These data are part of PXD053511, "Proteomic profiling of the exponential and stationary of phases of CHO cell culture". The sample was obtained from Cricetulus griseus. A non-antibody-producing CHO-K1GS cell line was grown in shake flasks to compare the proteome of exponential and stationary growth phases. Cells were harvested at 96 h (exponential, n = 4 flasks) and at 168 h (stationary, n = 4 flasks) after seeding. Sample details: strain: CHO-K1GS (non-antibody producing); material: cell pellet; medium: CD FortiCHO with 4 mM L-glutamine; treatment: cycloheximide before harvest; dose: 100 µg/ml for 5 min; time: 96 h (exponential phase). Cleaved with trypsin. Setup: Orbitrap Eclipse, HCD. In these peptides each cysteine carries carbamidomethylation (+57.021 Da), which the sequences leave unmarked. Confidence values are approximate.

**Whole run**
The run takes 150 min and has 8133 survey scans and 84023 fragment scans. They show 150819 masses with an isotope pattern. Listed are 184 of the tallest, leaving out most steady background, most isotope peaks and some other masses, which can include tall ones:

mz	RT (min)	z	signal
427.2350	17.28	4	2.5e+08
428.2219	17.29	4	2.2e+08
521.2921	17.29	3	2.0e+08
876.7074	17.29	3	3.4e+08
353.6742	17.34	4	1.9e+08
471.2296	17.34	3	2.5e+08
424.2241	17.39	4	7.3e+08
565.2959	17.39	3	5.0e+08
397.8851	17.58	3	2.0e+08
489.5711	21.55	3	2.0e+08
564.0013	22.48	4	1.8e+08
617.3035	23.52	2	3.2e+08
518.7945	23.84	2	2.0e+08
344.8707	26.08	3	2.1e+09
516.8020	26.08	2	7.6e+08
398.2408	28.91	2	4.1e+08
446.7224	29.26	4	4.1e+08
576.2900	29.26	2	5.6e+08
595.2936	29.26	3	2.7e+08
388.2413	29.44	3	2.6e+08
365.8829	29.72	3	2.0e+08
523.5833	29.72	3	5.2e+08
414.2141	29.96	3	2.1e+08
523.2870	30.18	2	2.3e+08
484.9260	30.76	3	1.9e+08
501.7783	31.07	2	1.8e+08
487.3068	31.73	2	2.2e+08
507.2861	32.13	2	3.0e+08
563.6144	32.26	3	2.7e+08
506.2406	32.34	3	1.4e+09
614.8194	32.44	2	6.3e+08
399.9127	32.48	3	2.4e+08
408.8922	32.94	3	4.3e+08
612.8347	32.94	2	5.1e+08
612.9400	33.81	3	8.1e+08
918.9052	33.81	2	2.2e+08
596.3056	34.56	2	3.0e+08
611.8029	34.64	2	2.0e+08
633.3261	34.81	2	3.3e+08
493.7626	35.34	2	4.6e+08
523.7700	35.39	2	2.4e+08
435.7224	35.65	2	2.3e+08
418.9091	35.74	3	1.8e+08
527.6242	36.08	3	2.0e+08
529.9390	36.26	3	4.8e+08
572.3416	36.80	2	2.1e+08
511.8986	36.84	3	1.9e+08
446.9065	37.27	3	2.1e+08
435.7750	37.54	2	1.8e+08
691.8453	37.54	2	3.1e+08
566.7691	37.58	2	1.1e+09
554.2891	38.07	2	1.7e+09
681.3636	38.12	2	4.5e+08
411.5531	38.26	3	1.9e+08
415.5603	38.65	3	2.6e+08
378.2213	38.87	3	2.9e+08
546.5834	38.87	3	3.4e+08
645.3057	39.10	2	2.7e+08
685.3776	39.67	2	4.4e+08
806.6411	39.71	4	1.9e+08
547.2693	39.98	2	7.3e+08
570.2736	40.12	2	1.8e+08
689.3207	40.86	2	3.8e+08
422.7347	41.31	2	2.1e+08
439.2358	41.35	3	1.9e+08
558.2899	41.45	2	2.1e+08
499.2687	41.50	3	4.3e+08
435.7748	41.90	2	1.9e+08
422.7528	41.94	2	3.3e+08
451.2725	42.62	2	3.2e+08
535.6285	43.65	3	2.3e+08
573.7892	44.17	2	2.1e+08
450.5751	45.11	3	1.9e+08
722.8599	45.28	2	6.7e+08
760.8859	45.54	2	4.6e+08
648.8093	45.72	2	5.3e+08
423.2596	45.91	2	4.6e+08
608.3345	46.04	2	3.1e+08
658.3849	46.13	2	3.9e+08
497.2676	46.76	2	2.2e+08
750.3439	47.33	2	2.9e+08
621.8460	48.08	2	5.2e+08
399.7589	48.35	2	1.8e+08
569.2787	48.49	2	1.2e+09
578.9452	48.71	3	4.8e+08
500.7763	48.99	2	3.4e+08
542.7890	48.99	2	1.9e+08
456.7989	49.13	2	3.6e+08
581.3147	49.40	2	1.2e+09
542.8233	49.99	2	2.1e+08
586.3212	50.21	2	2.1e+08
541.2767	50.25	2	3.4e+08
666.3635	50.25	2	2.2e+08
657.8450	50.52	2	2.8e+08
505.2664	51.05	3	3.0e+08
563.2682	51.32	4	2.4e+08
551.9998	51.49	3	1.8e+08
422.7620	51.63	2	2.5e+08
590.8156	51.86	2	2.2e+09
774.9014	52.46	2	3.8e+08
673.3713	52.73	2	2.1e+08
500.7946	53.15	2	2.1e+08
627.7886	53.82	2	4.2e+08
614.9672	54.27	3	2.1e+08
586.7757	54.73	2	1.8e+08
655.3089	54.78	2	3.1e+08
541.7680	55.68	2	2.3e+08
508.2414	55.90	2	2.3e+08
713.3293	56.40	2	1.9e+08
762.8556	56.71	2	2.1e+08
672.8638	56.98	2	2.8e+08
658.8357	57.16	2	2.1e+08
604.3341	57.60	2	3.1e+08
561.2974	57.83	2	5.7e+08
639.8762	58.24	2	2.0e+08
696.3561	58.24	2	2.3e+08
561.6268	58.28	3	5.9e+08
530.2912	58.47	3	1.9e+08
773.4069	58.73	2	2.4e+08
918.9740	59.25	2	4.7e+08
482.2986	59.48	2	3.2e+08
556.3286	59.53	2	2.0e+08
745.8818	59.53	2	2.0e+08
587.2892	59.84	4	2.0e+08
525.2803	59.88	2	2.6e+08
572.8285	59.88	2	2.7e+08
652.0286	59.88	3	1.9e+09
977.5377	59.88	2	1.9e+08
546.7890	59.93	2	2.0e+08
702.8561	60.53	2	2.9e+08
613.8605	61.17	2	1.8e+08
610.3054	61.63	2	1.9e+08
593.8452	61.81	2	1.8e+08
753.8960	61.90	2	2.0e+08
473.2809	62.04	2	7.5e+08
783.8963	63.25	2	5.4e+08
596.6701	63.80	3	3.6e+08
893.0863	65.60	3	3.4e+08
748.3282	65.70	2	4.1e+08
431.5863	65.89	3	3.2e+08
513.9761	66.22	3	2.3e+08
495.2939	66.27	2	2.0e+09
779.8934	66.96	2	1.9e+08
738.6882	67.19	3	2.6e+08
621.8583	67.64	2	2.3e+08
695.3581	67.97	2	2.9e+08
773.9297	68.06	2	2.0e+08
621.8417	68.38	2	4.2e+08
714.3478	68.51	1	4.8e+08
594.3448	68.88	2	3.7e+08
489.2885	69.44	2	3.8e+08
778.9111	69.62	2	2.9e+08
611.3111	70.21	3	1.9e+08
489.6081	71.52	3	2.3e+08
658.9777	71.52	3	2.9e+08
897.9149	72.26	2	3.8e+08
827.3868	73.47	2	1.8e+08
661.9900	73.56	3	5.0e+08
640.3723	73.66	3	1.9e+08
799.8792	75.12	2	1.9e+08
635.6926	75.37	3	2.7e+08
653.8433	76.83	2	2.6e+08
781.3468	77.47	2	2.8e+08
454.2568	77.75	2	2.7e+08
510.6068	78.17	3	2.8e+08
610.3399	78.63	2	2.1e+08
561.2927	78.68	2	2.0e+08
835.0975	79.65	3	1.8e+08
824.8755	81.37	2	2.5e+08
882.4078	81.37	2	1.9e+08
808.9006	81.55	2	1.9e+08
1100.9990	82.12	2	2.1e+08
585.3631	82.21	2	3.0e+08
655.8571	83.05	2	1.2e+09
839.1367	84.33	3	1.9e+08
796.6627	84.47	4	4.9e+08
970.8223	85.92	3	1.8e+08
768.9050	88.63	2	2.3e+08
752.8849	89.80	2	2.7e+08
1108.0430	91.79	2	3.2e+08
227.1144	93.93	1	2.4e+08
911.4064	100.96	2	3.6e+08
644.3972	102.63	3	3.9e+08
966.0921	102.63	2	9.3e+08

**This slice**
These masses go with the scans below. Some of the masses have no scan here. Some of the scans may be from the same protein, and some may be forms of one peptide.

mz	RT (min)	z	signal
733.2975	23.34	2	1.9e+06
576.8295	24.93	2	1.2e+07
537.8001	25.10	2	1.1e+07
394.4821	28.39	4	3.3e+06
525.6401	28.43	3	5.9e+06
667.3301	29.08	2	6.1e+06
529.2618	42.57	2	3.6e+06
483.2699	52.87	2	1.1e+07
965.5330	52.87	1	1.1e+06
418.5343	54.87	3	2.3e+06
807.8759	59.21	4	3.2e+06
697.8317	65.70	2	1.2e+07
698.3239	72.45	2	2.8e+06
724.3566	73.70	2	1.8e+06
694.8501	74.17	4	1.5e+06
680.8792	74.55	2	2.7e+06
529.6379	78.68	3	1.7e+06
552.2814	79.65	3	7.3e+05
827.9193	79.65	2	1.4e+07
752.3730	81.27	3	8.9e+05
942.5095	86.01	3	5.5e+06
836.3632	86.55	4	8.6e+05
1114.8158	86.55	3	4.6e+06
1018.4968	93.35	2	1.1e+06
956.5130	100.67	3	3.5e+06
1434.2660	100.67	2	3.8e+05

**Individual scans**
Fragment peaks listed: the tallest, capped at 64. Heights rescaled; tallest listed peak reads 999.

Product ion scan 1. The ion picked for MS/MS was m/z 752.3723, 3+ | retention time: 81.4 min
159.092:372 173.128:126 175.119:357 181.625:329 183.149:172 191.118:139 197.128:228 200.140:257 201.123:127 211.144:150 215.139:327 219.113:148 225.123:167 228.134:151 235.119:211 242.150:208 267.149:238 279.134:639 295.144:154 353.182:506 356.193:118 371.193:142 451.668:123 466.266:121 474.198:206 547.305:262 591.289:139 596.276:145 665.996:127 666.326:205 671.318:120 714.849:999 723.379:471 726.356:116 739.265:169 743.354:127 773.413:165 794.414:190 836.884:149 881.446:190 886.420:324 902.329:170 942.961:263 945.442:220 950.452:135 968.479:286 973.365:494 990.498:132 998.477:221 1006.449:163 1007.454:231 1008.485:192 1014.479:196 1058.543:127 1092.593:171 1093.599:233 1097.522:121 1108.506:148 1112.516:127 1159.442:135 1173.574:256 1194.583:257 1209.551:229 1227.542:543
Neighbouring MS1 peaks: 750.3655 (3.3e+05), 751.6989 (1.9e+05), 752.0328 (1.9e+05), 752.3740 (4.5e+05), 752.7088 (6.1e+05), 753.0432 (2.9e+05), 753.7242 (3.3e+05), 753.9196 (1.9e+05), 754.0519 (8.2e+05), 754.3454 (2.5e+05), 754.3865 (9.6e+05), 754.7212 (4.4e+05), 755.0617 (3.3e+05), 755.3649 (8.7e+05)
Labelled peaks: y(9) 1194.583, y(10)²⁺ +H 666.326, y(11)²⁺ +P 714.849, y(13)²⁺ +ED 836.884, y(14)²⁺ +V 886.420, y(15)²⁺ +L 942.961, b(3) +ELQ 371.193, y(8)-H2O 990.498, b(2)-H2O 225.123, b(3)-H2O 353.182, b(4)-H2O 466.266, a(2) 215.139, Imm-W 159.092
Candidate: ELQLVEDPHWNFQEETLK (prob. 90%)
Likely co-fragmented peptide: DAGHPLYPFNDPY, charge 2, m/z 753.34; its peaks: y(2) 279.134, b(6) 591.289, b(9) 998.477, b(10) 1112.516, b(11) 1227.542

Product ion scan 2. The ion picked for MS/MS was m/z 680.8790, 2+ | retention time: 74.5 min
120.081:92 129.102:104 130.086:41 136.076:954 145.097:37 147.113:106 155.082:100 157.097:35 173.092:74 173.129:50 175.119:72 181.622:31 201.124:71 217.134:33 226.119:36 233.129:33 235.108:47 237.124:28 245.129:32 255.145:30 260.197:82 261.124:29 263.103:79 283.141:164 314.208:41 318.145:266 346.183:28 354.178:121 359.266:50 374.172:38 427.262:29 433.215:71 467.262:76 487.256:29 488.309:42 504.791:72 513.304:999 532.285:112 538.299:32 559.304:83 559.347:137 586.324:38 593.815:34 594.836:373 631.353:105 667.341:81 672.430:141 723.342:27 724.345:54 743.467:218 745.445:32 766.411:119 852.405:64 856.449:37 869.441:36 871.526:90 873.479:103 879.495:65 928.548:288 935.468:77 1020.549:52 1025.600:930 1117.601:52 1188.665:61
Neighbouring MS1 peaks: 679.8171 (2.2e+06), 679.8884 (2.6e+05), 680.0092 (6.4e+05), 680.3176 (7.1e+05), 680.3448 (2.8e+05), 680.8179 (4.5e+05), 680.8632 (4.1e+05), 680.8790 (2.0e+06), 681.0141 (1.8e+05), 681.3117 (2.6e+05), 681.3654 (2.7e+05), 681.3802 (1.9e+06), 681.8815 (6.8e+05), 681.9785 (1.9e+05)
Labelled peaks: y(1) +K 147.113, y(2) +L 260.197, y(3) +V 359.266, y(4) +E 488.309, y(5) +A 559.347, y(6) +I 672.430, y(7) +A 743.467, y(8) +Q 871.526, y(9) +G 928.548, y(10) +P 1025.600, y(10)²⁺ 513.304, y(11) +Y 1188.665, y(11)²⁺ 594.836, b(2) +AT 173.092, y(1)-H2O 129.102, y(1)-NH3 130.086, y(8)-H2O²⁺ 427.262, y(10)-NH3²⁺ 504.791, y(11)-NH3²⁺ 586.324, b(2)-H2O 155.082, b(3)-H2O 318.145, a(2) 145.097, int(YP-CO) 233.129, int(YP) 261.124, int(PGQ) 283.141, int(PGQA) 354.178, int(PGQAI) 467.262, int(PGQAIA) 538.299, Imm-Y 136.076
Candidate: ATYPGQAIAEVLK (prob. 99%)

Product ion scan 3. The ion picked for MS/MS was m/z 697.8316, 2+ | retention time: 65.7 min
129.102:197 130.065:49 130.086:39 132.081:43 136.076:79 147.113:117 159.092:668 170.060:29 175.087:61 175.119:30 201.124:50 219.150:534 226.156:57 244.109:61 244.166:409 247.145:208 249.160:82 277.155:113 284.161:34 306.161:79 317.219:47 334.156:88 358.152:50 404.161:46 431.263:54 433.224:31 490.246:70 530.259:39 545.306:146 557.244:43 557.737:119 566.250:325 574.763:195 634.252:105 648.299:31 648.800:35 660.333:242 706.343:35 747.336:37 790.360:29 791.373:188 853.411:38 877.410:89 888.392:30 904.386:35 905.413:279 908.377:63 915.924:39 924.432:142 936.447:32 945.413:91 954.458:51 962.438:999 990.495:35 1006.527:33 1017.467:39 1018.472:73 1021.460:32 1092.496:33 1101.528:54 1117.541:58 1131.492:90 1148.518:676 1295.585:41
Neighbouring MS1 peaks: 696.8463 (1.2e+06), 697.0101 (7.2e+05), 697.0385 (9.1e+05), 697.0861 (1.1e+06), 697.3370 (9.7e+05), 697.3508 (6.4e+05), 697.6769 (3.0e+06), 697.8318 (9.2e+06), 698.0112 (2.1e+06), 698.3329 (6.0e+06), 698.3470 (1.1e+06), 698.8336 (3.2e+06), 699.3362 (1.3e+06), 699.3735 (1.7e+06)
Labelled peaks: y(1) +K 147.113, y(3) +GL 317.219, y(4) +N 431.263, y(5) +N 545.306, y(6) +D 660.333, y(7) +M 791.373, y(8) +N 905.413, y(9) +G 962.438, y(10) +W 1148.518, y(10)²⁺ 574.763, y(11) +F 1295.585, y(11)²⁺ 648.299, b(2) +VF 247.145, b(3) +W 433.224, b(4) +G 490.246, y(1)-H2O 129.102, y(1)-NH3 130.086, y(8)-NH3 888.392, y(9)-NH3 945.413, y(10)-NH3 1131.492, y(10)-NH3²⁺ 566.250, a(2) 219.150, int(WG) 244.109, int(FW-CO) 306.161, int(FW) 334.156, int(WGN) 358.152, Imm-W 159.092, y(11)²⁺+i 648.800
Candidate: VFWGNMDNNGLK (prob. 99%)

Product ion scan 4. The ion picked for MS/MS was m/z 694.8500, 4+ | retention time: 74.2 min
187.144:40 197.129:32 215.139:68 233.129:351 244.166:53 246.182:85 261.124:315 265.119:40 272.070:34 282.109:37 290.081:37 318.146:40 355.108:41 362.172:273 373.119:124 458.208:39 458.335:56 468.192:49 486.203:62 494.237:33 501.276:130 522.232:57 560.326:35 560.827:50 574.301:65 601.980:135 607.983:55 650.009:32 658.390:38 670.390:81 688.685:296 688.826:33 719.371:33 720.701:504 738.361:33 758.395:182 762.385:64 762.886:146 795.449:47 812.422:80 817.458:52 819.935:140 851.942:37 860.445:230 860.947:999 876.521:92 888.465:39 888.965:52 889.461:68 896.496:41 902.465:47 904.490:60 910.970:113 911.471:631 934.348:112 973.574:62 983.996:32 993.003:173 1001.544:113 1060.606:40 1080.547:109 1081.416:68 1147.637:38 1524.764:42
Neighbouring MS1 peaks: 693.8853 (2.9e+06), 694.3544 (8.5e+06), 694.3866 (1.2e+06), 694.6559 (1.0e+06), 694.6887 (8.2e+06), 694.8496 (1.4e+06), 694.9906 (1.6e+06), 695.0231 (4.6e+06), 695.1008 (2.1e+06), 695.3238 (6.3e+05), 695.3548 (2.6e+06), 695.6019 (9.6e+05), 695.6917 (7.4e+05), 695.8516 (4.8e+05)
Labelled peaks: y(6) 658.390, y(7) +H 795.449, y(8) +T 896.496, y(15)²⁺ 819.935, y(16)²⁺ +H 888.465, y(18)³⁺ +TA 650.009, y(20)²⁺ +PD 1080.547, y(20)³⁺ 720.701, y(21)³⁺ +L 758.395, b(2) +EC 290.081, b(2)-H2O 272.070, b(3)-H2O 373.119, b(4)-H2O 486.203, int(PDTAH) 522.232, y(16)²⁺+i 888.965, y(16)²⁺+2i 889.461
Candidate: ECTLLPDTAHPDAAFQLTHAAQQLK (prob. 90%)
Likely co-fragmented peptide: APDMSSSEEFPSFGAQVAPK, charge 3, m/z 694.66; its peaks: y(2) 244.166, y(7) 670.390, y(8) 817.458, y(9) 904.490, b(9) 934.348, y(10) 1001.544, b(10) 1081.416

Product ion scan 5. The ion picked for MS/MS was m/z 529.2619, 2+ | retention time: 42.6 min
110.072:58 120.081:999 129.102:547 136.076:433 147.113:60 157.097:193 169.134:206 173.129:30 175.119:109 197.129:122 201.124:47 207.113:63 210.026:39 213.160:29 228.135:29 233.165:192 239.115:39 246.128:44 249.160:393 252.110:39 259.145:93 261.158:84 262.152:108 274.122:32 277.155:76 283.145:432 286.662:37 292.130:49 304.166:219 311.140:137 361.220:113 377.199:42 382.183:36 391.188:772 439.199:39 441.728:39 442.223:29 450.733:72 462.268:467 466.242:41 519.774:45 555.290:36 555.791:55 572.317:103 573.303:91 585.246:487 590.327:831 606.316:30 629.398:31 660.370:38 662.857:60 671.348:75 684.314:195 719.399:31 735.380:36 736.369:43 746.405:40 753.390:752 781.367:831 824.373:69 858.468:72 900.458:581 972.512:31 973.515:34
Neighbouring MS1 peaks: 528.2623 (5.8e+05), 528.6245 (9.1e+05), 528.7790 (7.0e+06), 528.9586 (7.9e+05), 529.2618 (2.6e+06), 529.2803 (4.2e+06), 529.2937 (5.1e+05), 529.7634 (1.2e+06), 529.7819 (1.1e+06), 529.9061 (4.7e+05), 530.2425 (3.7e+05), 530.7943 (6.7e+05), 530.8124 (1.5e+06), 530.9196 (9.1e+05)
Labelled peaks: y(1) +R 175.119, y(4) +SCY 585.246, y(5) +V 684.314, y(6) +P 781.367, y(6)²⁺ 391.188, b(2) +LY 277.155, y(6)-H2O²⁺ 382.183, b(2)-H2O 259.145, a(2) 249.160, Imm-Y 136.076
Candidate: LYPVSCYR (prob. 95%)
Likely co-fragmented peptide: GVFYQTVSR, charge 2, m/z 528.78; its peaks: b(2) 157.097, y(2) 262.152, b(3) 304.166, y(3) 361.220, y(4) 462.268, y(5) 590.327, y(6) 753.390, y(7) 900.458

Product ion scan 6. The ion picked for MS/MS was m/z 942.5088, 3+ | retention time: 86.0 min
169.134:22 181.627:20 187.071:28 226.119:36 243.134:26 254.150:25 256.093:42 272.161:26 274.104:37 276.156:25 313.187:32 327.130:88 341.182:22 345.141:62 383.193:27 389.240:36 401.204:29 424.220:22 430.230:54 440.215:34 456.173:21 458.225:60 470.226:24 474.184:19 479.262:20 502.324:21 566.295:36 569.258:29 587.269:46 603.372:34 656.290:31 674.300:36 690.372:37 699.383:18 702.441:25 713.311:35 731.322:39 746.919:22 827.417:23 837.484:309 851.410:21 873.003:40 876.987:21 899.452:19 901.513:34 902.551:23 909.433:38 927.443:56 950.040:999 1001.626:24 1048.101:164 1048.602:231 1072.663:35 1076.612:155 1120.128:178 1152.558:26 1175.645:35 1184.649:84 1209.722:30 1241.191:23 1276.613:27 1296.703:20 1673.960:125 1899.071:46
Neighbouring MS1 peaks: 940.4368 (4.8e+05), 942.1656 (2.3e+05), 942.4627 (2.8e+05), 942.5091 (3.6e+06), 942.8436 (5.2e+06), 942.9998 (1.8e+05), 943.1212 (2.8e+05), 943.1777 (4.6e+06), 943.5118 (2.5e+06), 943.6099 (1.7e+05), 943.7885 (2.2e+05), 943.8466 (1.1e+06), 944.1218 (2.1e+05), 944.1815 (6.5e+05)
Labelled peaks: y(2) +EK 276.156, y(3) +L 389.240, y(4) +L 502.324, y(5) +T 603.372, y(6) +V 702.441, y(8) +TV 902.551, y(9) +V 1001.626, y(10) +A 1072.663, y(11) +H 1209.722, y(17) 1673.960, y(17)²⁺ 837.484, y(18)²⁺ +A 873.003, y(19)²⁺ +G 901.513, y(20) +P 1899.071, y(20)²⁺ 950.040, y(22)²⁺ +PV 1048.101, y(23)²⁺ +G 1076.612, y(24)²⁺ +S 1120.128, y(25)²⁺ +E 1184.649, y(26)²⁺ +L 1241.191, b(2) +GE 187.071, b(3) +S 274.104, b(4) +A 345.141, b(5) +L 458.225, b(6) +E 587.269, b(7) +S 674.300, b(8) +G 731.322, b(10) +PV 927.443, b(13) +PGA 1152.558, y(25)-H2O²⁺ 1175.645, b(3)-H2O 256.093, b(4)-H2O 327.130, b(5)-H2O 440.215, b(6)-H2O 569.258, b(7)-H2O 656.290, b(8)-H2O 713.311, b(10)-H2O 909.433, a(5) 430.230, a(10) 899.452, int(PGA) 226.119, int(LE) 243.134, int(GPV) 254.150, int(SAL) 272.161, int(SGPV) 341.182, int(ESAL) 401.204, y(22)²⁺+i 1048.602
Candidate: GESALESGPVPGAPGGGPVHAVTVVTLLEK (prob. 99%)

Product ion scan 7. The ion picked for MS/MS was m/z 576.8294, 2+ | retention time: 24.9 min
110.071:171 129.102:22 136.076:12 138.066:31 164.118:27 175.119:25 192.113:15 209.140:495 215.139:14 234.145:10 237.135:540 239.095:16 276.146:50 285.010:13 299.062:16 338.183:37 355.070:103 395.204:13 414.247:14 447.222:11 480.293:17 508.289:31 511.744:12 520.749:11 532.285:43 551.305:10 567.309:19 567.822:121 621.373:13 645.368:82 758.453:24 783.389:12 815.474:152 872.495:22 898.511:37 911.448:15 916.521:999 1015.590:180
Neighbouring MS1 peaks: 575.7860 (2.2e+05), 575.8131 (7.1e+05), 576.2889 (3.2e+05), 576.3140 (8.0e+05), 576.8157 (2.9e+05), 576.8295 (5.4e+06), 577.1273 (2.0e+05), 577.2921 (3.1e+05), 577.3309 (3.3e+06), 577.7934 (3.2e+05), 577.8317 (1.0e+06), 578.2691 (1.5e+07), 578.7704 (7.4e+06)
Labelled peaks: y(1) +R 175.119, y(5) 532.285, y(6) +I 645.368, y(7) +I 758.453, y(8) +G 815.474, y(9) +T 916.521, y(10) +V 1015.590, b(2) +HV 237.135, b(3) +T 338.183, b(4) +G 395.204, b(5) +I 508.289, b(6) +I 621.373, y(9)-H2O 898.511, a(2) 209.140, a(5) 480.293, prec-H2O²⁺ 567.822, int(IT) 215.139, Imm-H 110.071
Candidate: HVTGIITQGAR (prob. 99%)

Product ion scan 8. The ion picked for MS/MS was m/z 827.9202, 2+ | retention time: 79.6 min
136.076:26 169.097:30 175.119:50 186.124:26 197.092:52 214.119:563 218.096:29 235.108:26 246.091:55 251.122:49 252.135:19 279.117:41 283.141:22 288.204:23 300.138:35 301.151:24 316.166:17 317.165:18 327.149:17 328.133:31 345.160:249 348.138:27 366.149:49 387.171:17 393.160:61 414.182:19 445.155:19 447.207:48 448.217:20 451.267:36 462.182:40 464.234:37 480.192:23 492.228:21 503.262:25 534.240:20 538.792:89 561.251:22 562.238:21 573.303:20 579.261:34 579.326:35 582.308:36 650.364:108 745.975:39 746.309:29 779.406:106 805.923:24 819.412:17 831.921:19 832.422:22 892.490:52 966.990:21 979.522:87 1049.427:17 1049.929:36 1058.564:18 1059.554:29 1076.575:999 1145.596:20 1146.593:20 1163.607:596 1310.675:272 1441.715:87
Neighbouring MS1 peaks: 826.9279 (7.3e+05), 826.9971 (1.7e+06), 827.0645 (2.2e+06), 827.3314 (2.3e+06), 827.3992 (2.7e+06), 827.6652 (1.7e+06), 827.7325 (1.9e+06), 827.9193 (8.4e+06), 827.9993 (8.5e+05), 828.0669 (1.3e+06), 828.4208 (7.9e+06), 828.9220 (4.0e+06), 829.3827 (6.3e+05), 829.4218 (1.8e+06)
Labelled peaks: y(1) +R 175.119, y(2) +I 288.204, y(3) +Y 451.267, y(4) +Q 579.326, y(5) +A 650.364, y(6) +E 779.406, y(7) +L 892.490, y(8) +S 979.522, y(9) +P 1076.575, y(9)²⁺ 538.792, y(10) +S 1163.607, y(10)²⁺ 582.308, y(11) +F 1310.675, y(12) +M 1441.715, b(2) +VN 214.119, b(3) +M 345.160, b(4) +F 492.228, b(5) +S 579.261, y(9)-H2O 1058.564, y(9)-NH3 1059.554, y(10)-H2O 1145.596, y(10)-H2O²⁺ 573.303, b(2)-NH3 197.092, b(3)-H2O 327.149, b(3)-NH3 328.133, b(5)-H2O 561.251, b(5)-NH3 562.238, a(2) 186.124, a(3) 317.165, a(4) 464.234, prec-NH3²⁺ 819.412, int(NM-CO) 218.096, int(FS) 235.108, int(NM) 246.091, int(MF-CO) 251.122, int(MF) 279.117, int(MFS-H2O) 348.138, int(MFS) 366.149, int(NMF) 393.160, int(NMFS) 480.192, Imm-Y 136.076, y(10)-H2O+i 1146.593
Candidate: VNMFSPSLEAQYIR (prob. 99%)

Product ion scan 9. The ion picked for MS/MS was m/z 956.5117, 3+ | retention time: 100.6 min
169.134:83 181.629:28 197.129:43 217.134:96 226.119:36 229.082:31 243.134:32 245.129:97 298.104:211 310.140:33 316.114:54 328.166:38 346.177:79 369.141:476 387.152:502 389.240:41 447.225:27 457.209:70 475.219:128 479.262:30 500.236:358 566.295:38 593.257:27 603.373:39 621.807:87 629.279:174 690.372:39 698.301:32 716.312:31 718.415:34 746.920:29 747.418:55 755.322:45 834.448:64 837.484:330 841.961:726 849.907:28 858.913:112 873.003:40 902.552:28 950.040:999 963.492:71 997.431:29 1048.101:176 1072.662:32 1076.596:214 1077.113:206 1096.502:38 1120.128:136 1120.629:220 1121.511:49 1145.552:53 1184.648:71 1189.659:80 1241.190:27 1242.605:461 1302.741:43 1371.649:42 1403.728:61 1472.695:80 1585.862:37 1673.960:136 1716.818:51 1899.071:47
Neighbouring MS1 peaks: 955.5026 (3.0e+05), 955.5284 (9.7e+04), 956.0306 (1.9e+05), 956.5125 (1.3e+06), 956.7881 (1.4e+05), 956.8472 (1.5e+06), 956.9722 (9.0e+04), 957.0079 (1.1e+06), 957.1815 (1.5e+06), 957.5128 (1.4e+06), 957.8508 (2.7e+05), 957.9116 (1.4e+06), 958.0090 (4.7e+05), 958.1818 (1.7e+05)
Against scan 6, this peptide measures about 42.01 Da heavier. Recurring here: that scan's y(17)²⁺, y(18)²⁺, y(20), y(20)²⁺, y(22)²⁺, y(24)²⁺, y(25)²⁺ and y(26)²⁺. Moved by the same mass: scan 6's b(2) to 229.082, b(3) to 316.114, b(4) to 387.152, b(5) to 500.236, b(6) to 629.279.
Labelled peaks: y(3) +LEK 389.240, y(5) +TL 603.373, y(8) +TVV 902.552, y(10) +AV 1072.662, y(17) 1673.960, y(17)²⁺ 837.484, y(18)²⁺ +A 873.003, y(20) +PG 1899.071, y(20)²⁺ 950.040, y(22)²⁺ +PV 1048.101, y(24)²⁺ +SG 1120.128, y(25)²⁺ +E 1184.648, y(26)²⁺ +L 1241.190, b(2) +(ac)-GE 229.082, b(3) +S 316.114, b(4) +A 387.152, b(5) +L 500.236, b(6) +E 629.279, b(7) +S 716.312, b(3)-H2O 298.104, b(4)-H2O 369.141, b(7)-H2O 698.301, b(8)-H2O 755.322, int(PV-CO) 169.134, int(PV) 197.129, int(PGA) 226.119, int(LE) 243.134, y(24)²⁺+i 1120.629
Candidate: (ac)-GESALESGPVPGAPGGGPVHAVTVVTLLEK (prob. 90%)
Likely co-fragmented peptide: ETPPDALILESPFTNIR, charge 2, m/z 957.01; its peaks: y(6) 747.418, y(7) 834.448, y(8) 963.492, y(10) 1189.659, y(11) 1302.741, y(14) 1585.862

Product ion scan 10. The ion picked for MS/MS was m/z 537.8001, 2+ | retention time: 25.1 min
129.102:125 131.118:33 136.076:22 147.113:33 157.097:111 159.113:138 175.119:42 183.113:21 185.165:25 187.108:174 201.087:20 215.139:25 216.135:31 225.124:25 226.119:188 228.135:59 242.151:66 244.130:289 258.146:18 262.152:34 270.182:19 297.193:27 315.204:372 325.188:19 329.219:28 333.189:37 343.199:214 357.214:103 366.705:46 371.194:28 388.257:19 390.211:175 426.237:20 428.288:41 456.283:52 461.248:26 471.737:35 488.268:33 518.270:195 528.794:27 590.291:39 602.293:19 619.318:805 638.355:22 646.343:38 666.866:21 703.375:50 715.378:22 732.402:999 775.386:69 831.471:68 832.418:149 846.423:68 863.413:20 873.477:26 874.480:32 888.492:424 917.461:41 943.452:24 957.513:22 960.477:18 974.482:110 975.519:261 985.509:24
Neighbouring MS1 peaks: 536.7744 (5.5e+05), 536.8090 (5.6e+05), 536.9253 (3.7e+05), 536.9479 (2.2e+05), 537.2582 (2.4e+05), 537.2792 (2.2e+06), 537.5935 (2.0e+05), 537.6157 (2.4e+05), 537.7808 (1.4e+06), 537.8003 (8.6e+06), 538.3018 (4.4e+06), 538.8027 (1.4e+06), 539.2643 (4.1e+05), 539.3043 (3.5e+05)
Labelled peaks: y(1) +R 175.119, y(2) +S 262.152, y(3) +A 333.189, y(4) +G 390.211, y(5) +Q 518.270, y(6) +T 619.318, y(7) +I 732.402, y(7)²⁺ 366.705, y(8) +V 831.471, y(9) +G 888.492, y(10) +S 975.519, y(10)²⁺ 488.268, b(2) +VS 187.108, b(3) +G 244.130, b(4) +V 343.199, b(5) +I 456.283, y(6)-NH3 602.293, y(7)-NH3 715.378, y(10)-H2O 957.513, b(3)-H2O 226.119, b(4)-H2O 325.188, a(2) 159.113, a(3) 216.135, a(4) 315.204, a(5) 428.288, prec-H2O²⁺ 528.794, int(IT) 215.139, int(GVI) 270.182, int(SGVI) 357.214
Candidate: VSGVITQGASR (prob. 99%)
Likely co-fragmented peptide: VGAAEEELQK, charge 2, m/z 537.28; its peaks: y(1) 147.113, b(2) 157.097, b(3) 228.135, y(3) 388.257, y(5) 646.343, y(6) 775.386, y(7) 846.423, y(8) 917.461, y(9) 974.482

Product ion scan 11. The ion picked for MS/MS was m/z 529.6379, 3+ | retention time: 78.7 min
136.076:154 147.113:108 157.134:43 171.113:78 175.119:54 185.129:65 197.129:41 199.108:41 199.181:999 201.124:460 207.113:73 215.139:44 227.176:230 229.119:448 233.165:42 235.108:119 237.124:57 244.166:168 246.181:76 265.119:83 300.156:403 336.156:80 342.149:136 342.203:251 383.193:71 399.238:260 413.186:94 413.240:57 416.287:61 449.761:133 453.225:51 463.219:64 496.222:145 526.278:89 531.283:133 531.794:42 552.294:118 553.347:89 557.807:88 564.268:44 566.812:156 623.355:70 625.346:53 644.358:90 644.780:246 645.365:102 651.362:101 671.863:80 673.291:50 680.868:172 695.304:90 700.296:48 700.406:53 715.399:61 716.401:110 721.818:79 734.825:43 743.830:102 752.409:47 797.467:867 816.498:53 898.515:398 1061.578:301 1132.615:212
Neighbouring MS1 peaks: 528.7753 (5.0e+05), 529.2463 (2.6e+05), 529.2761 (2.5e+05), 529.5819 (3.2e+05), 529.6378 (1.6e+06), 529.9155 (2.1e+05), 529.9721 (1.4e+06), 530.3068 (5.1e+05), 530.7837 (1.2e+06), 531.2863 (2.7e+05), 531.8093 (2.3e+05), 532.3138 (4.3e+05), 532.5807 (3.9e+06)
Labelled peaks: y(1) +K 147.113, y(2) +V 246.181, y(4) +AV 416.287, y(5) +H 553.347, y(7) +PF 797.467, y(7)²⁺ 399.238, y(8) +T 898.515, y(8)²⁺ 449.761, y(9) +Y 1061.578, y(10) +A 1132.615, y(10)²⁺ 566.812, y(11)²⁺ +L 623.355, y(12)²⁺ +D 680.868, b(2) +LI 227.176, b(3) +D 342.203, y(10)-H2O²⁺ 557.807, y(12)-H2O²⁺ 671.863, a(2) 199.181, int(LA-CO) 157.134, int(AV) 171.113, int(LA) 185.129, int(TP) 199.108, int(ID-CO) 201.124, int(AY-CO) 207.113, int(ID) 229.119, int(AY) 235.108, int(YT-CO) 237.124, int(YT) 265.119, int(DLA) 300.156, int(AYT) 336.156, int(IDLA) 413.240, int(PFHA) 453.225, int(DLAY) 463.219, int(PFHAV) 552.294, int(PFHAVV) 651.362, Imm-Y 136.076
Candidate: LIDLAYTPFHAVVK (prob. 99%)

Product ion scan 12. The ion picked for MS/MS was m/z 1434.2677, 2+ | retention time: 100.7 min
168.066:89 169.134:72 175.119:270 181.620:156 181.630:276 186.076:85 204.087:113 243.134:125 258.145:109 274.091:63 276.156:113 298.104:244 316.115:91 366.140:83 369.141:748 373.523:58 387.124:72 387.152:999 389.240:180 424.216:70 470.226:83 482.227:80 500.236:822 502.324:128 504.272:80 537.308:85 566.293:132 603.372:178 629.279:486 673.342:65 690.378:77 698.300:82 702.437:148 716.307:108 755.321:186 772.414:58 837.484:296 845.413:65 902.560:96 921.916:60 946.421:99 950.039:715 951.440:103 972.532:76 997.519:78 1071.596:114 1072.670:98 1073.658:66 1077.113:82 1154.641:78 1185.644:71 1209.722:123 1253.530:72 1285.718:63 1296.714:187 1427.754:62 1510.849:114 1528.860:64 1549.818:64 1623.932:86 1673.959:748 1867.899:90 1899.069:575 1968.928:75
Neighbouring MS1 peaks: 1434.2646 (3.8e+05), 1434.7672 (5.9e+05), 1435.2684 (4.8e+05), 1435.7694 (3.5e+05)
The same neutral mass as scan 9, in a different charge state and at about the same time. Recurring here: that scan's y(3), y(5), y(8), y(10), y(17), y(17)²⁺, y(20) and y(20)²⁺.
Labelled peaks: y(2) +EK 276.156, y(3) +L 389.240, y(4) +L 502.324, y(5) +T 603.372, y(6) +V 702.437, y(8) +TV 902.560, y(10) +AV 1072.670, y(11) +H 1209.722, y(17) 1673.959, y(17)²⁺ 837.484, y(20) +PGA 1899.069, y(20)²⁺ 950.039, b(3) +(ac)-GES 316.115, b(4) +A 387.152, b(5) +L 500.236, b(6) +E 629.279, b(7) +S 716.307, y(2)-H2O 258.145, b(3)-H2O 298.104, b(4)-H2O 369.141, b(5)-H2O 482.227, b(7)-H2O 698.300, b(8)-H2O 755.321, b(10)-H2O 951.440, int(LE) 243.134
Candidate: (ac)-GESALESGPVPGAPGGGPVHAVTVVTLLEK (prob. 99%)

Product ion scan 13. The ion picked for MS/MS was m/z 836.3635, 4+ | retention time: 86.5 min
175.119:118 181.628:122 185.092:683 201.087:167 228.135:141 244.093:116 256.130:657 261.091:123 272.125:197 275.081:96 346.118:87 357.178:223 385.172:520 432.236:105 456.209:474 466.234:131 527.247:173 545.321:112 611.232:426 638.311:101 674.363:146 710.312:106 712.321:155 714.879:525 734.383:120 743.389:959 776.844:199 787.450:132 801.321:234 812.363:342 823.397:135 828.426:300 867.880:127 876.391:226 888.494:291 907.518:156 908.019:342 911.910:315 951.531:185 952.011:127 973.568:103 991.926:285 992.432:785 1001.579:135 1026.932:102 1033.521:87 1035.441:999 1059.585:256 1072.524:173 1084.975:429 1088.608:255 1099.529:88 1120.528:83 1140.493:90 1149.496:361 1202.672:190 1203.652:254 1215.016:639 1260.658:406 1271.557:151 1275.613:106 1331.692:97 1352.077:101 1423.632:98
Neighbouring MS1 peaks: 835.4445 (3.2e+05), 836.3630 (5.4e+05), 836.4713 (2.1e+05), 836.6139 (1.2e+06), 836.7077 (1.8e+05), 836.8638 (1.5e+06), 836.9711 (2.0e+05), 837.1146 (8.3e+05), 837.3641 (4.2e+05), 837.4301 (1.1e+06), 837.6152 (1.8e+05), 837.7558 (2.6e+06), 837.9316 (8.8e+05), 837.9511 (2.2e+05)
Labelled peaks: y(4) 466.234, y(9) 992.432, y(10) +K 1120.528, y(13) +SSE 1423.632, y(13)²⁺ 712.321, y(14)²⁺ +E 776.844, y(15)²⁺ +A 812.363, y(16)²⁺ +Q 876.391, y(17)²⁺ +A 911.910, y(18)²⁺ +C 991.926, y(19)²⁺ +S 1035.441, y(20)²⁺ +V 1084.975, y(21)²⁺ +E 1149.496, y(22)²⁺ +M 1215.016, y(23)²⁺ +I 1271.557, b(2) +(ac)-AA 185.092, b(3) +A 256.130, b(4) +E 385.172, b(5) +A 456.209, b(6) +A 527.247, b(8) +NC 801.321, y(16)-NH3²⁺ 867.880, y(19)-NH3²⁺ 1026.932, y(21)-H2O²⁺ 1140.493, a(3) 228.135, a(4) 357.178, int(AE) 201.087, int(ME) 261.091, int(AAE) 272.125, int(NC) 275.081, int(ANC) 346.118
Candidate: (ac)-AAAEAANCIMEVSCAQAESSEKPNAEDMTSK (prob. 99%)

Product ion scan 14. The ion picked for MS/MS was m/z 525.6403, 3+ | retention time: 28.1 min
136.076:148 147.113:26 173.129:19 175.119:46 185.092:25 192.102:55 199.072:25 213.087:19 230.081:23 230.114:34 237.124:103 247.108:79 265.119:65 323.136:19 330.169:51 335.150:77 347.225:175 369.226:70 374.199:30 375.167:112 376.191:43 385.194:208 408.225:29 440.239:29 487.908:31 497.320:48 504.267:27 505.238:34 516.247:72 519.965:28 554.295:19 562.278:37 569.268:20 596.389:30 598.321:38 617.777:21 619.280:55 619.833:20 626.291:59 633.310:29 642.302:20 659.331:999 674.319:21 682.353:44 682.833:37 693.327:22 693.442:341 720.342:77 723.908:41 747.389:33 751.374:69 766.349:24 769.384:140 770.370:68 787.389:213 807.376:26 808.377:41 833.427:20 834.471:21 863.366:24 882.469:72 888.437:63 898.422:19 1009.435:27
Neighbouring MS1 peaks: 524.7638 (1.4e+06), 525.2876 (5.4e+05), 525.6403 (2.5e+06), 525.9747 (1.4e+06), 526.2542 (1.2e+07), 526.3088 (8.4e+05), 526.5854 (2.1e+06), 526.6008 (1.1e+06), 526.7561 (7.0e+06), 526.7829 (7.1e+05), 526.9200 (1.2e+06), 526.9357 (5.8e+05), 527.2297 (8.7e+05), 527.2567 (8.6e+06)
Labelled peaks: y(1) +R 175.119, y(3) +PP 369.226, y(4) +K 497.320, y(5) +V 596.389, y(6) +P 693.442, y(6)²⁺ 347.225, y(14)²⁺ 723.908, b(6) 554.295, b(7) +Q 682.353, b(8) +S 769.384, b(8)²⁺ 385.194, b(9) +I 882.469, b(8)-H2O 751.374, b(8)-H2O²⁺ 376.191, prec-NH3³⁺ 519.965
Candidate: KGPEAAQSIPVKPPR (prob. 99%)
Likely co-fragmented peptide: YTQPNICR, charge 2, m/z 526.25; its peaks: b(2) 265.119, y(2) 335.150, y(4) 562.278, y(5) 659.331, y(6) 787.389, y(7) 888.437

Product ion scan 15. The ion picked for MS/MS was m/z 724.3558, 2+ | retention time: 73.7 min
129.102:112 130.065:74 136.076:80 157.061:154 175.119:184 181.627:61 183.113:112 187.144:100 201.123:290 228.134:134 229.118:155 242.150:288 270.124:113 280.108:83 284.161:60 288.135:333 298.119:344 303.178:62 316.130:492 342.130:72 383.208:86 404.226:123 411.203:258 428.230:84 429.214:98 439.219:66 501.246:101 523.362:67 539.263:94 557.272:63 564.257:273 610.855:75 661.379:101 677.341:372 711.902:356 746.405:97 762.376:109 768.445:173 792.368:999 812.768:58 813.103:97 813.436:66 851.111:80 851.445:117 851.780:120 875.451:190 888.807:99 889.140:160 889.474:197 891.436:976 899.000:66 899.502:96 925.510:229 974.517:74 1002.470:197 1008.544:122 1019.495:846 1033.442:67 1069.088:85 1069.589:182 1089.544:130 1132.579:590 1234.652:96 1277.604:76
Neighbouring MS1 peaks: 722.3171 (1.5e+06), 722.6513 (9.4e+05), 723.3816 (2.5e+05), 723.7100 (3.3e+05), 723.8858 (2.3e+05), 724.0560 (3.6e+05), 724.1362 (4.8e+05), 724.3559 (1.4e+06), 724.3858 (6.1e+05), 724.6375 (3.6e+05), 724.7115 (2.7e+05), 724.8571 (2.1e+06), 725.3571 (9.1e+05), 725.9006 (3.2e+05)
Labelled peaks: y(1) +R 175.119, y(2) +Q 303.178, y(3) +T 404.226, y(4) +C 564.257, y(5) +L 677.341, y(6) +D 792.368, y(7) +V 891.436, y(8) +Q 1019.495, y(9) +L 1132.579, b(2) +EW 316.130, b(3) +L 429.214, b(4) +Q 557.272, y(8)-NH3 1002.470, y(8)-H2O²⁺ 501.246, b(2)-H2O 298.119, b(3)-H2O 411.203, b(4)-H2O 539.263, a(2) 288.135, int(DL-CO) 201.123, int(QV) 228.134, int(DL) 229.118, int(LQ) 242.150, int(WLQ) 428.230
Candidate: EWLQVDLCTQR (prob. 99%)

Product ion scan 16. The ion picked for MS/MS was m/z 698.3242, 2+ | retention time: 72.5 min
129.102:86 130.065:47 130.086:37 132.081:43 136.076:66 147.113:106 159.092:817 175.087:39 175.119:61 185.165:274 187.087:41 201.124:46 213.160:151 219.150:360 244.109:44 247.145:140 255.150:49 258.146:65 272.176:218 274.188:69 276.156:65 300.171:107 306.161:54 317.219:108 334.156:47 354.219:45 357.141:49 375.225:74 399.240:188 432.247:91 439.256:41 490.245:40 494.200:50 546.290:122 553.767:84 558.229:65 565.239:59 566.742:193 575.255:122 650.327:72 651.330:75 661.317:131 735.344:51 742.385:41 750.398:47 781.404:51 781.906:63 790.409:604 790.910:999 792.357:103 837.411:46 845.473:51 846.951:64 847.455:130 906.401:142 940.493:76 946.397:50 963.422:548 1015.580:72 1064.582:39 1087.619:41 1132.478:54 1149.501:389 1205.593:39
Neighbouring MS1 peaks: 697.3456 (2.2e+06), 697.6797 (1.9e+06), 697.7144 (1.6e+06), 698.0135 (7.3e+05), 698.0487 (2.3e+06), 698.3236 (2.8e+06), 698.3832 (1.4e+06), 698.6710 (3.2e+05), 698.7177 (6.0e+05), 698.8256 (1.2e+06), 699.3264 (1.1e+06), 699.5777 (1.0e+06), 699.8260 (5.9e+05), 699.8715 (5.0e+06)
Compared with scan 3, this peptide measures about 0.99 Da heavier. The peaks in common include scan 3's b(2), b(4), y(1) and y(3). Shifted by that mass: that scan's y(4) to 432.247, y(5) to 546.290, y(6) to 661.317, y(7) to 792.357, y(8) to 906.401.
Labelled peaks: y(1) +K 147.113, y(3) +GL 317.219, y(4) +N(deam) 432.247, y(5) +N 546.290, y(6) +D 661.317, y(7) +M 792.357, y(8) +N 906.401, y(9) +G 963.422, y(10) +W 1149.501, y(10)²⁺ 575.255, b(2) +VF 247.145, b(4) +WG 490.245, y(1)-H2O 129.102, y(1)-NH3 130.086, y(10)-NH3 1132.478, y(10)-NH3²⁺ 566.742, b(8)-H2O 946.397, a(2) 219.150, int(WG) 244.109, int(FW-CO) 306.161, int(FW) 334.156, Imm-W 159.092
Candidate: VFWGNMDNN(deam)GLK (prob. 90%) / VFWGNMDN(deam)NGLK (prob. 5%)
The fragments leave the site open.

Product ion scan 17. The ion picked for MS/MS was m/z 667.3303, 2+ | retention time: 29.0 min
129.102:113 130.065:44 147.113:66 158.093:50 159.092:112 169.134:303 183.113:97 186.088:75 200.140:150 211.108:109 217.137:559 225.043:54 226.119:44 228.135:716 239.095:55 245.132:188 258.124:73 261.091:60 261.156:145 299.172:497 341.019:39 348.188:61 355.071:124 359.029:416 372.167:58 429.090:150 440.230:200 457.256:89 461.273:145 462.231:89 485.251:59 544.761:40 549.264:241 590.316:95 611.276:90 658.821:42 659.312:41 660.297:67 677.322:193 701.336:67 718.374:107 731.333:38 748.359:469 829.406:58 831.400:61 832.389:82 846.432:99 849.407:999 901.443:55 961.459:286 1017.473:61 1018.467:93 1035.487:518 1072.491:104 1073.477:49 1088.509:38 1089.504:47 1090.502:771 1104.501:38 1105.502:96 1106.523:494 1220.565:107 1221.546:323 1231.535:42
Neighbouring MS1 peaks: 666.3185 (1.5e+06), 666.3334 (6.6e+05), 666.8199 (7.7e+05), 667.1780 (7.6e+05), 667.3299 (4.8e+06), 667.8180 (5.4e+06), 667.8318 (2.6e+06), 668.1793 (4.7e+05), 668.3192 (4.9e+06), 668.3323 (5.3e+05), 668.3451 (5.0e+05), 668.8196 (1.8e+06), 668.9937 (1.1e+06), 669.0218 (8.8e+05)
Labelled peaks: y(1) +K 147.113, y(2) +N 261.156, y(3) +S 348.188, y(4) +N 462.231, y(5) +S 549.264, y(6) +Q 677.322, y(7) +A 748.359, y(8) +T 849.407, y(9) +W 1035.487, y(10) +A 1106.523, y(11) +N 1220.565, b(2) +IN 228.135, b(3) +A 299.172, b(4) +W 485.251, y(1)-H2O 129.102, y(6)-H2O 659.312, y(6)-NH3 660.297, y(7)-NH3 731.333, y(8)-H2O 831.400, y(8)-NH3 832.389, y(9)-H2O 1017.473, y(9)-NH3 1018.467, y(10)-H2O 1088.509, y(10)-NH3 1089.504, y(10)-H2O²⁺ 544.761, b(2)-NH3 211.108, a(2) 200.140, a(4) 457.256, prec-NH3²⁺ 658.821, int(NA-CO) 158.093, int(NA) 186.088, int(AW) 258.124, int(NAW) 372.167, Imm-W 159.092
Candidate: INAWTAQSNSNK (prob. 99%)
Likely co-fragmented peptide: IMEDQQESLNK, charge 2, m/z 667.82; its peaks: b(2) 245.132, y(4) 461.273, y(5) 590.316, y(6) 718.374, y(7) 846.432, y(8) 961.459, y(9) 1090.502, y(10) 1221.546

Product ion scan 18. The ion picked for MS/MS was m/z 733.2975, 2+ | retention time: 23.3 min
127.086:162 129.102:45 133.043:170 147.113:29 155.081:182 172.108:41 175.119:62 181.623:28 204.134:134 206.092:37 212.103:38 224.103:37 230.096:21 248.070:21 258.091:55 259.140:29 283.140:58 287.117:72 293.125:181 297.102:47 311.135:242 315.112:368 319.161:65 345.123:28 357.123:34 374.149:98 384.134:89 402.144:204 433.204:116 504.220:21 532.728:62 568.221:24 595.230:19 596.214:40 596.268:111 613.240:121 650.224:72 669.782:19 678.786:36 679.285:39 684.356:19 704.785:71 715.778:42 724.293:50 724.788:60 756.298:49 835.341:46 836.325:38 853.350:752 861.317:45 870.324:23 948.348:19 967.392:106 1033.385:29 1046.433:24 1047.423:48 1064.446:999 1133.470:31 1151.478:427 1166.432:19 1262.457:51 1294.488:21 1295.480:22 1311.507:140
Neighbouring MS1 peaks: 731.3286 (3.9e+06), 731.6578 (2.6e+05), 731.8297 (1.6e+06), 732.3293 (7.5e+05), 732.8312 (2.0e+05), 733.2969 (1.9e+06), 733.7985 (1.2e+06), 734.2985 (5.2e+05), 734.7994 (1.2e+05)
Labelled peaks: y(1) +K 147.113, y(2) +G 204.134, y(3) +D 319.161, y(4) +N 433.204, y(5) +Y 596.268, y(6) +C 756.298, y(7) +P 853.350, y(8) +N 967.392, y(9) +P 1064.446, y(9)²⁺ 532.728, y(10) +S 1151.478, y(11) +C 1311.507, y(12)²⁺ +P 704.785, b(2) +GP 155.081, b(3) +C 315.112, b(4) +S 402.144, b(6) +PN 613.240, b(8) +PC 870.324, b(9) +Y 1033.385, b(11) +ND 1262.457, y(1)-H2O 129.102, y(7)-H2O 835.341, y(7)-NH3 836.325, y(9)-H2O 1046.433, y(9)-NH3 1047.423, y(10)-H2O 1133.470, y(11)-NH3 1294.488, b(3)-H2O 297.102, b(4)-H2O 384.134, b(6)-H2O 595.230, b(6)-NH3 596.214, a(2) 127.086, a(3) 287.117, a(4) 374.149, prec-H2O²⁺ 724.293, prec-NH3²⁺ 724.788, int(PN) 212.103, int(PC-CO) 230.096, int(CS) 248.070, int(PC) 258.091, int(PCS) 345.123, int(PCYND) 650.224, Imm-C(cam) 133.043, y(11)-NH3+i 1295.480
Candidate: GPCSPNPCYNDGK (prob. 99%)

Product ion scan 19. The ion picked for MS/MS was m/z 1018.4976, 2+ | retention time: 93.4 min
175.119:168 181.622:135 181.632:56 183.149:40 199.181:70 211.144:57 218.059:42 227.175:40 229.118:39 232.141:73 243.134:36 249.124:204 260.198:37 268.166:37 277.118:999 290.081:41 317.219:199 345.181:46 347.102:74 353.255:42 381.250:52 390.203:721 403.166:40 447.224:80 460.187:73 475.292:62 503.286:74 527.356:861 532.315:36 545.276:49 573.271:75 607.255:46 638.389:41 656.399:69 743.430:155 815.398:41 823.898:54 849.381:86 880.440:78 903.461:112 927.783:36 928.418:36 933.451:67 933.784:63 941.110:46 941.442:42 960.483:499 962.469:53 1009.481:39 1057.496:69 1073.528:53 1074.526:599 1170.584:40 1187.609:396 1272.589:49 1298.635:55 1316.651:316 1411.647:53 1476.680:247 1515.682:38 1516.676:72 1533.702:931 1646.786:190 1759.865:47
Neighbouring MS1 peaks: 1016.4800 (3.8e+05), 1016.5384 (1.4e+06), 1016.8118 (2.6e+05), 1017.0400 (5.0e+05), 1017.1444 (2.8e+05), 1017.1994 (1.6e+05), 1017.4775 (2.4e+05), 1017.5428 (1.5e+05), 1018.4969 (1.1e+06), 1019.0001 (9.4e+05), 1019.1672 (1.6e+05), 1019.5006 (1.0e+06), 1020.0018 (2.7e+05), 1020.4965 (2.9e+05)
Labelled peaks: y(2) +LK 260.198, y(3) +G 317.219, y(5) +PL 527.356, y(6) +E 656.399, y(7) +S 743.430, y(8) +C 903.461, y(9) +G 960.483, y(10) +N 1074.526, y(11) +L 1187.609, y(12) +E 1316.651, y(13) +C 1476.680, y(14) +G 1533.702, y(15) +L 1646.786, y(15)²⁺ 823.898, y(16) +L 1759.865, y(16)²⁺ 880.440, b(2) +FE 277.118, b(3) +L 390.203, b(4) +L 503.286, b(7) +GCE 849.381, b(8) +L 962.469, y(6)-H2O 638.389, y(10)-NH3 1057.496, y(11)-NH3 1170.584, y(12)-H2O 1298.635, y(14)-H2O 1515.682, y(14)-NH3 1516.676, a(2) 249.124, a(4) 475.292, prec-H2O²⁺ 1009.481, int(PL-CO) 183.149, int(LL-CO) 199.181, int(PL) 211.144, int(GC) 218.059, int(LL) 227.175, int(EL) 243.134, int(PLG) 268.166, int(CE) 290.081, int(GCE) 347.102, int(PLGL) 381.250, int(CEL) 403.166, int(LGCE) 460.187
Candidate: FELLGCELNGCSEPLGLK (prob. 99%)

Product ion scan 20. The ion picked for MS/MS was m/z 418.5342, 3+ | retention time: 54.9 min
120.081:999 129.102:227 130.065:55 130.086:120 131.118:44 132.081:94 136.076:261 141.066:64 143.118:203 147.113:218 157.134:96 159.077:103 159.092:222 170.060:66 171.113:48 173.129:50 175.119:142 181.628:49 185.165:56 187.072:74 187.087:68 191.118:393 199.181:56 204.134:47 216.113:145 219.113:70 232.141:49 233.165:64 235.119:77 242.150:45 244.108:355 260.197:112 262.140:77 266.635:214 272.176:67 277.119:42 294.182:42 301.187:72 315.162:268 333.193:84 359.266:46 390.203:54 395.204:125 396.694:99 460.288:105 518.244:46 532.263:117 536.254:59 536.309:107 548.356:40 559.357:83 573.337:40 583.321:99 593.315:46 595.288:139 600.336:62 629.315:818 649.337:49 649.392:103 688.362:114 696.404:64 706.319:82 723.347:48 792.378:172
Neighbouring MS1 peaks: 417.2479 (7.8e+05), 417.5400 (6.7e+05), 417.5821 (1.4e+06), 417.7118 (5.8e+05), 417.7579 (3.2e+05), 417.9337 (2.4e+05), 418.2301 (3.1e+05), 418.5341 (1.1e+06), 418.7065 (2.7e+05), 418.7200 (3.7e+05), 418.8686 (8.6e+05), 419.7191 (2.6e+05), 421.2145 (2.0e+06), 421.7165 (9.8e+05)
Labelled peaks: y(1) +R 175.119, y(2) +G 232.141, y(3) +Y 395.204, y(4) +H 532.263, y(4)²⁺ 266.635, y(5) +P 629.315, y(5)²⁺ 315.162, y(6) +Y 792.378, y(6)²⁺ 396.694, y(8)²⁺ +GW 518.244, b(2) +AF 219.113, a(2) 191.118, int(GW-CO) 216.113, int(PH) 235.119, int(GW) 244.108, Imm-F 120.081, Imm-Y 136.076, Imm-W 159.092
Candidate: AFGWYPHYGR (prob. 99%)

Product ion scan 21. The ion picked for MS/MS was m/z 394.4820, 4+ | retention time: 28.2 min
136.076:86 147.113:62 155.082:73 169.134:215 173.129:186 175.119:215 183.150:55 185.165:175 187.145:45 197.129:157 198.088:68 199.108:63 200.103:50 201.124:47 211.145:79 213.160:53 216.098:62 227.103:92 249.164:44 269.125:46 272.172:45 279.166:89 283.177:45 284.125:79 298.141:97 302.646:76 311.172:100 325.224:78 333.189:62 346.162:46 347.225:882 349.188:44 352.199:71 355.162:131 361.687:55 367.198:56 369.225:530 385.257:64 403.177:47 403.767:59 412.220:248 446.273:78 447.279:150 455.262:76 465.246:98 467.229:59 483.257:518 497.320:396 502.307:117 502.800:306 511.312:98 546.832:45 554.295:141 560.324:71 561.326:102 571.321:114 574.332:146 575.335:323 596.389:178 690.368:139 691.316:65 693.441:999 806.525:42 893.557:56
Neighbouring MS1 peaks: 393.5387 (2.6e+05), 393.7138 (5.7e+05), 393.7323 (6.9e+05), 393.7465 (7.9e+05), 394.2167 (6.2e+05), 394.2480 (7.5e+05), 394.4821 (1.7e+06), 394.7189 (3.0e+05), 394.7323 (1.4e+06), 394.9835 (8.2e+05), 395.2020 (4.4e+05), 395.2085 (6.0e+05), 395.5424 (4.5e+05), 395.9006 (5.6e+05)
Same neutral mass as scan 14, in a different charge state and at about the same time. Shared peaks include that scan's b(6), y(1), y(3), y(4), y(5), y(6) and y(6)²⁺.
Labelled peaks: y(1) +R 175.119, y(2) +P 272.172, y(3) +P 369.225, y(4) +K 497.320, y(4)²⁺ 249.164, y(5) +V 596.389, y(6) +P 693.441, y(6)²⁺ 347.225, y(7) +I 806.525, y(7)²⁺ 403.767, y(8) +S 893.557, y(8)²⁺ 447.279, y(9)²⁺ +Q 511.312, y(10)²⁺ +A 546.832, b(3) +KGP 283.177, b(4) +E 412.220, b(5) +A 483.257, b(6) +A 554.295, y(3)-NH3 352.199, y(9)-H2O²⁺ 502.307, y(9)-NH3²⁺ 502.800, b(5)-H2O 465.246, a(5) 455.262, int(GP) 155.082, int(PV-CO) 169.134, int(SI-CO) 173.129, int(IP-CO) 183.150, int(PV) 197.129, int(QS-H2O) 198.088, int(PE-CO) 199.108, int(AQ) 200.103, int(SI) 201.124, int(IP) 211.145, int(QS) 216.098, int(PE) 227.103, int(GPE) 284.125, int(PEA) 298.141, int(PVK) 325.224, int(GPEA) 355.162
Candidate: KGPEAAQSIPVKPPR (prob. 99%)

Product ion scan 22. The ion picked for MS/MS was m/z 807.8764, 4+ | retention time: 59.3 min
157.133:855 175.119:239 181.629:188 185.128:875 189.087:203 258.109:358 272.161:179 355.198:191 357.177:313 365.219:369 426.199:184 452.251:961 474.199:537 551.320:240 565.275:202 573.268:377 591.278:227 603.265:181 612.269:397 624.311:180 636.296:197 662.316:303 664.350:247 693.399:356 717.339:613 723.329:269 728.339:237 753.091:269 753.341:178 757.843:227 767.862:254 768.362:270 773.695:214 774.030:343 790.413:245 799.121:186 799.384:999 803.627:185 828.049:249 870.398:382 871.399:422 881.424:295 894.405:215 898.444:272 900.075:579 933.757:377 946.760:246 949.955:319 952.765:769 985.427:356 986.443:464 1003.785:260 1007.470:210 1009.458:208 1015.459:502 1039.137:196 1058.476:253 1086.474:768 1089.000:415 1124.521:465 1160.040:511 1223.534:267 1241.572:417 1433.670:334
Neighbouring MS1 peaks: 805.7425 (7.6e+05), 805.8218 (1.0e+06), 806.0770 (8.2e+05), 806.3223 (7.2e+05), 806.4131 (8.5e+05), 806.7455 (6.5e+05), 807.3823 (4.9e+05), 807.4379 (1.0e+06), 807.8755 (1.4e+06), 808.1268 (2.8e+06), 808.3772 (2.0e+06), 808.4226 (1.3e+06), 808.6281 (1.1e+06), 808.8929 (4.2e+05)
Labelled peaks: y(1) +R 175.119, y(6) 636.296, y(7) +S 723.329, y(8) +F 870.398, y(9) +D 985.427, y(10) +T 1086.474, y(11) +H 1223.534, y(11)²⁺ 612.269, y(13) +PL 1433.670, y(13)²⁺ 717.339, y(14)²⁺ +T 767.862, y(16)²⁺ +NI 881.424, y(17)²⁺ +H 949.955, y(18)²⁺ +D 1007.470, y(19)²⁺ +Y 1089.000, y(20)²⁺ +A 1124.521, y(21)²⁺ +A 1160.040, y(21)³⁺ 773.695, y(22)²⁺ +Y 1241.572, y(22)³⁺ 828.049, y(24)³⁺ +SE 900.075, y(25)³⁺ +T 933.757, y(26)³⁺ +G 952.765, y(27)³⁺ +T 986.443, y(28)³⁺ +S 1015.459, y(29)³⁺ +A 1039.137, b(2) +LA 185.128, b(3) +S 272.161, y(11)-H2O²⁺ 603.265, b(4)-H2O 355.198, a(2) 157.133, int(ST) 189.087, y(14)²⁺+i 768.362, y(21)³⁺+i 774.030, y(8)+i 871.399
Candidate: LASTGTSEYAAYDHNITPLHTDFSGSSTER (prob. 99%)

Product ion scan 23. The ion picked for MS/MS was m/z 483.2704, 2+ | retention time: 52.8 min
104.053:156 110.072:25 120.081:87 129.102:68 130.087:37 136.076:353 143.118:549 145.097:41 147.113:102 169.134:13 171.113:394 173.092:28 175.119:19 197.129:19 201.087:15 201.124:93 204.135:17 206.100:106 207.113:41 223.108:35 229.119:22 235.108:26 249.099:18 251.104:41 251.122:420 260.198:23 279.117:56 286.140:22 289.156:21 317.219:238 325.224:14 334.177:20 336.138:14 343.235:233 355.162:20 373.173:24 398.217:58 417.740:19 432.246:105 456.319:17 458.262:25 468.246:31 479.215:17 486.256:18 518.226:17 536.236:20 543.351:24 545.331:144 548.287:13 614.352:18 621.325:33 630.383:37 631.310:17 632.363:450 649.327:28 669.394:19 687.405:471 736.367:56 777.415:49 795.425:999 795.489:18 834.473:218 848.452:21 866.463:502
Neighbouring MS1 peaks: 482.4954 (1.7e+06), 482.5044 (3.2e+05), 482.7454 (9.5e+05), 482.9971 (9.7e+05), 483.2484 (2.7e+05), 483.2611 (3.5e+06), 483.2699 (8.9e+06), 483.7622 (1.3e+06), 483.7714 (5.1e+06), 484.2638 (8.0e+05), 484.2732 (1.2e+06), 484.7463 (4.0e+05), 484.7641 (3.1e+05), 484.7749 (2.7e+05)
Labelled peaks: y(1) +K 147.113, y(2) +L 260.198, y(3) +G 317.219, y(4) +D 432.246, y(5) +L 545.331, y(6) +S 632.363, y(7) +Y 795.425, y(7)²⁺ 398.217, y(8) +A 866.463, b(2) +VA 171.113, b(3) +Y 334.177, b(6) +SLD 649.327, y(1)-H2O 129.102, y(1)-NH3 130.087, y(6)-H2O 614.352, y(7)-H2O 777.415, y(8)-H2O 848.452, b(6)-H2O 631.310, a(2) 143.118, a(6) 621.325, int(SL) 201.124, int(AY-CO) 207.113, int(YS-CO) 223.108, int(LD) 229.119, int(AY) 235.108, int(YS) 251.104, int(LDG) 286.140, int(SLDG) 373.173, int(YSLD) 479.215, Imm-Y 136.076
Candidate: VAYSLDGLK (prob. 99%)
Likely co-fragmented peptide: MFGSSLPVK, charge 2, m/z 483.26; its peaks: b(2) 279.117, b(3) 336.138, y(3) 343.235, y(4) 456.319, y(5) 543.351, y(6) 630.383, y(7) 687.405, y(8) 834.473

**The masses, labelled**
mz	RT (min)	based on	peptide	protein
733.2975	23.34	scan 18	GPCSPNPCYNDGK	Mfge8
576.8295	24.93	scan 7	HVTGIITQGAR	Mfge8
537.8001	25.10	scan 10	VSGVITQGASR	Mfge8
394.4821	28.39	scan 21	KGPEAAQSIPVKPPR	Cavin3
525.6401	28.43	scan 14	KGPEAAQSIPVKPPR	Cavin3
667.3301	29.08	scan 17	INAWTAQSNSNK	Mfge8
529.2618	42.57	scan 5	LYPVSCYR	Mfge8
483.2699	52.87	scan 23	VAYSLDGLK	Mfge8
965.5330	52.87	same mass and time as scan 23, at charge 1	VAYSLDGLK	Mfge8
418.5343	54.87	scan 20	AFGWYPHYGR	Mfge8
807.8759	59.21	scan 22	LASTGTSEYAAYDHNITPLHTDFSGSSTER	Ints14
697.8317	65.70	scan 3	VFWGNMDNNGLK	Mfge8
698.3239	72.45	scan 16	VFWGNMDNN(deam)GLK (site uncertain)	Mfge8
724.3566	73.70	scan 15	EWLQVDLCTQR	Mfge8
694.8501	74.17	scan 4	ECTLLPDTAHPDAAFQLTHAAQQLK	Ints14
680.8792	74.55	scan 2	ATYPGQAIAEVLK	Mfge8
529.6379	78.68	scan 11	LIDLAYTPFHAVVK	Ints14
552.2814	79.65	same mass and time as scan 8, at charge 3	VNMFSPSLEAQYIR	Mfge8
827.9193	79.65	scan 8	VNMFSPSLEAQYIR	Mfge8
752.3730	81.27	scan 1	ELQLVEDPHWNFQEETLK	Sfmbt2
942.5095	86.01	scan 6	GESALESGPVPGAPGGGPVHAVTVVTLLEK	Cavin3
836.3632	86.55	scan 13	(ac)-AAAEAANCIMEVSCAQAESSEKPNAEDMTSK	Prmt1
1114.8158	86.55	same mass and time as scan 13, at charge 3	(ac)-AAAEAANCIMEVSCAQAESSEKPNAEDMTSK	Prmt1
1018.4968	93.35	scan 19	FELLGCELNGCSEPLGLK	Mfge8
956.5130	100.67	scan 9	(ac)-GESALESGPVPGAPGGGPVHAVTVVTLLEK	Cavin3
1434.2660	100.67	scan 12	(ac)-GESALESGPVPGAPGGGPVHAVTVVTLLEK	Cavin3

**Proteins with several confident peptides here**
- Scans 2, 3, 5, 7, 8, 10, 15, 16, 17, 18, 19, 20 and 23: 12 peptides of Lactadherin isoform X5 (Mfge8, A0A9J7JJT4). These scans cover residues 66-78, 116-128, 242-252, 264-272, 286-319, 325-342, 364-373 and 380-413 of its 490 residues.
- Scans 4, 11 and 22: 3 peptides of Integrator complex subunit 14 (Ints14, G3HUX8). These scans cover residues 204-217 and 463-517 of its 518 residues.
- Scans 6, 9, 12, 14 and 21: 2 peptides of Caveolae associated 3 (Cavin3, A0A3L7I0Y6). These scans cover residues 2-31 and 197-211 of its 264 residues.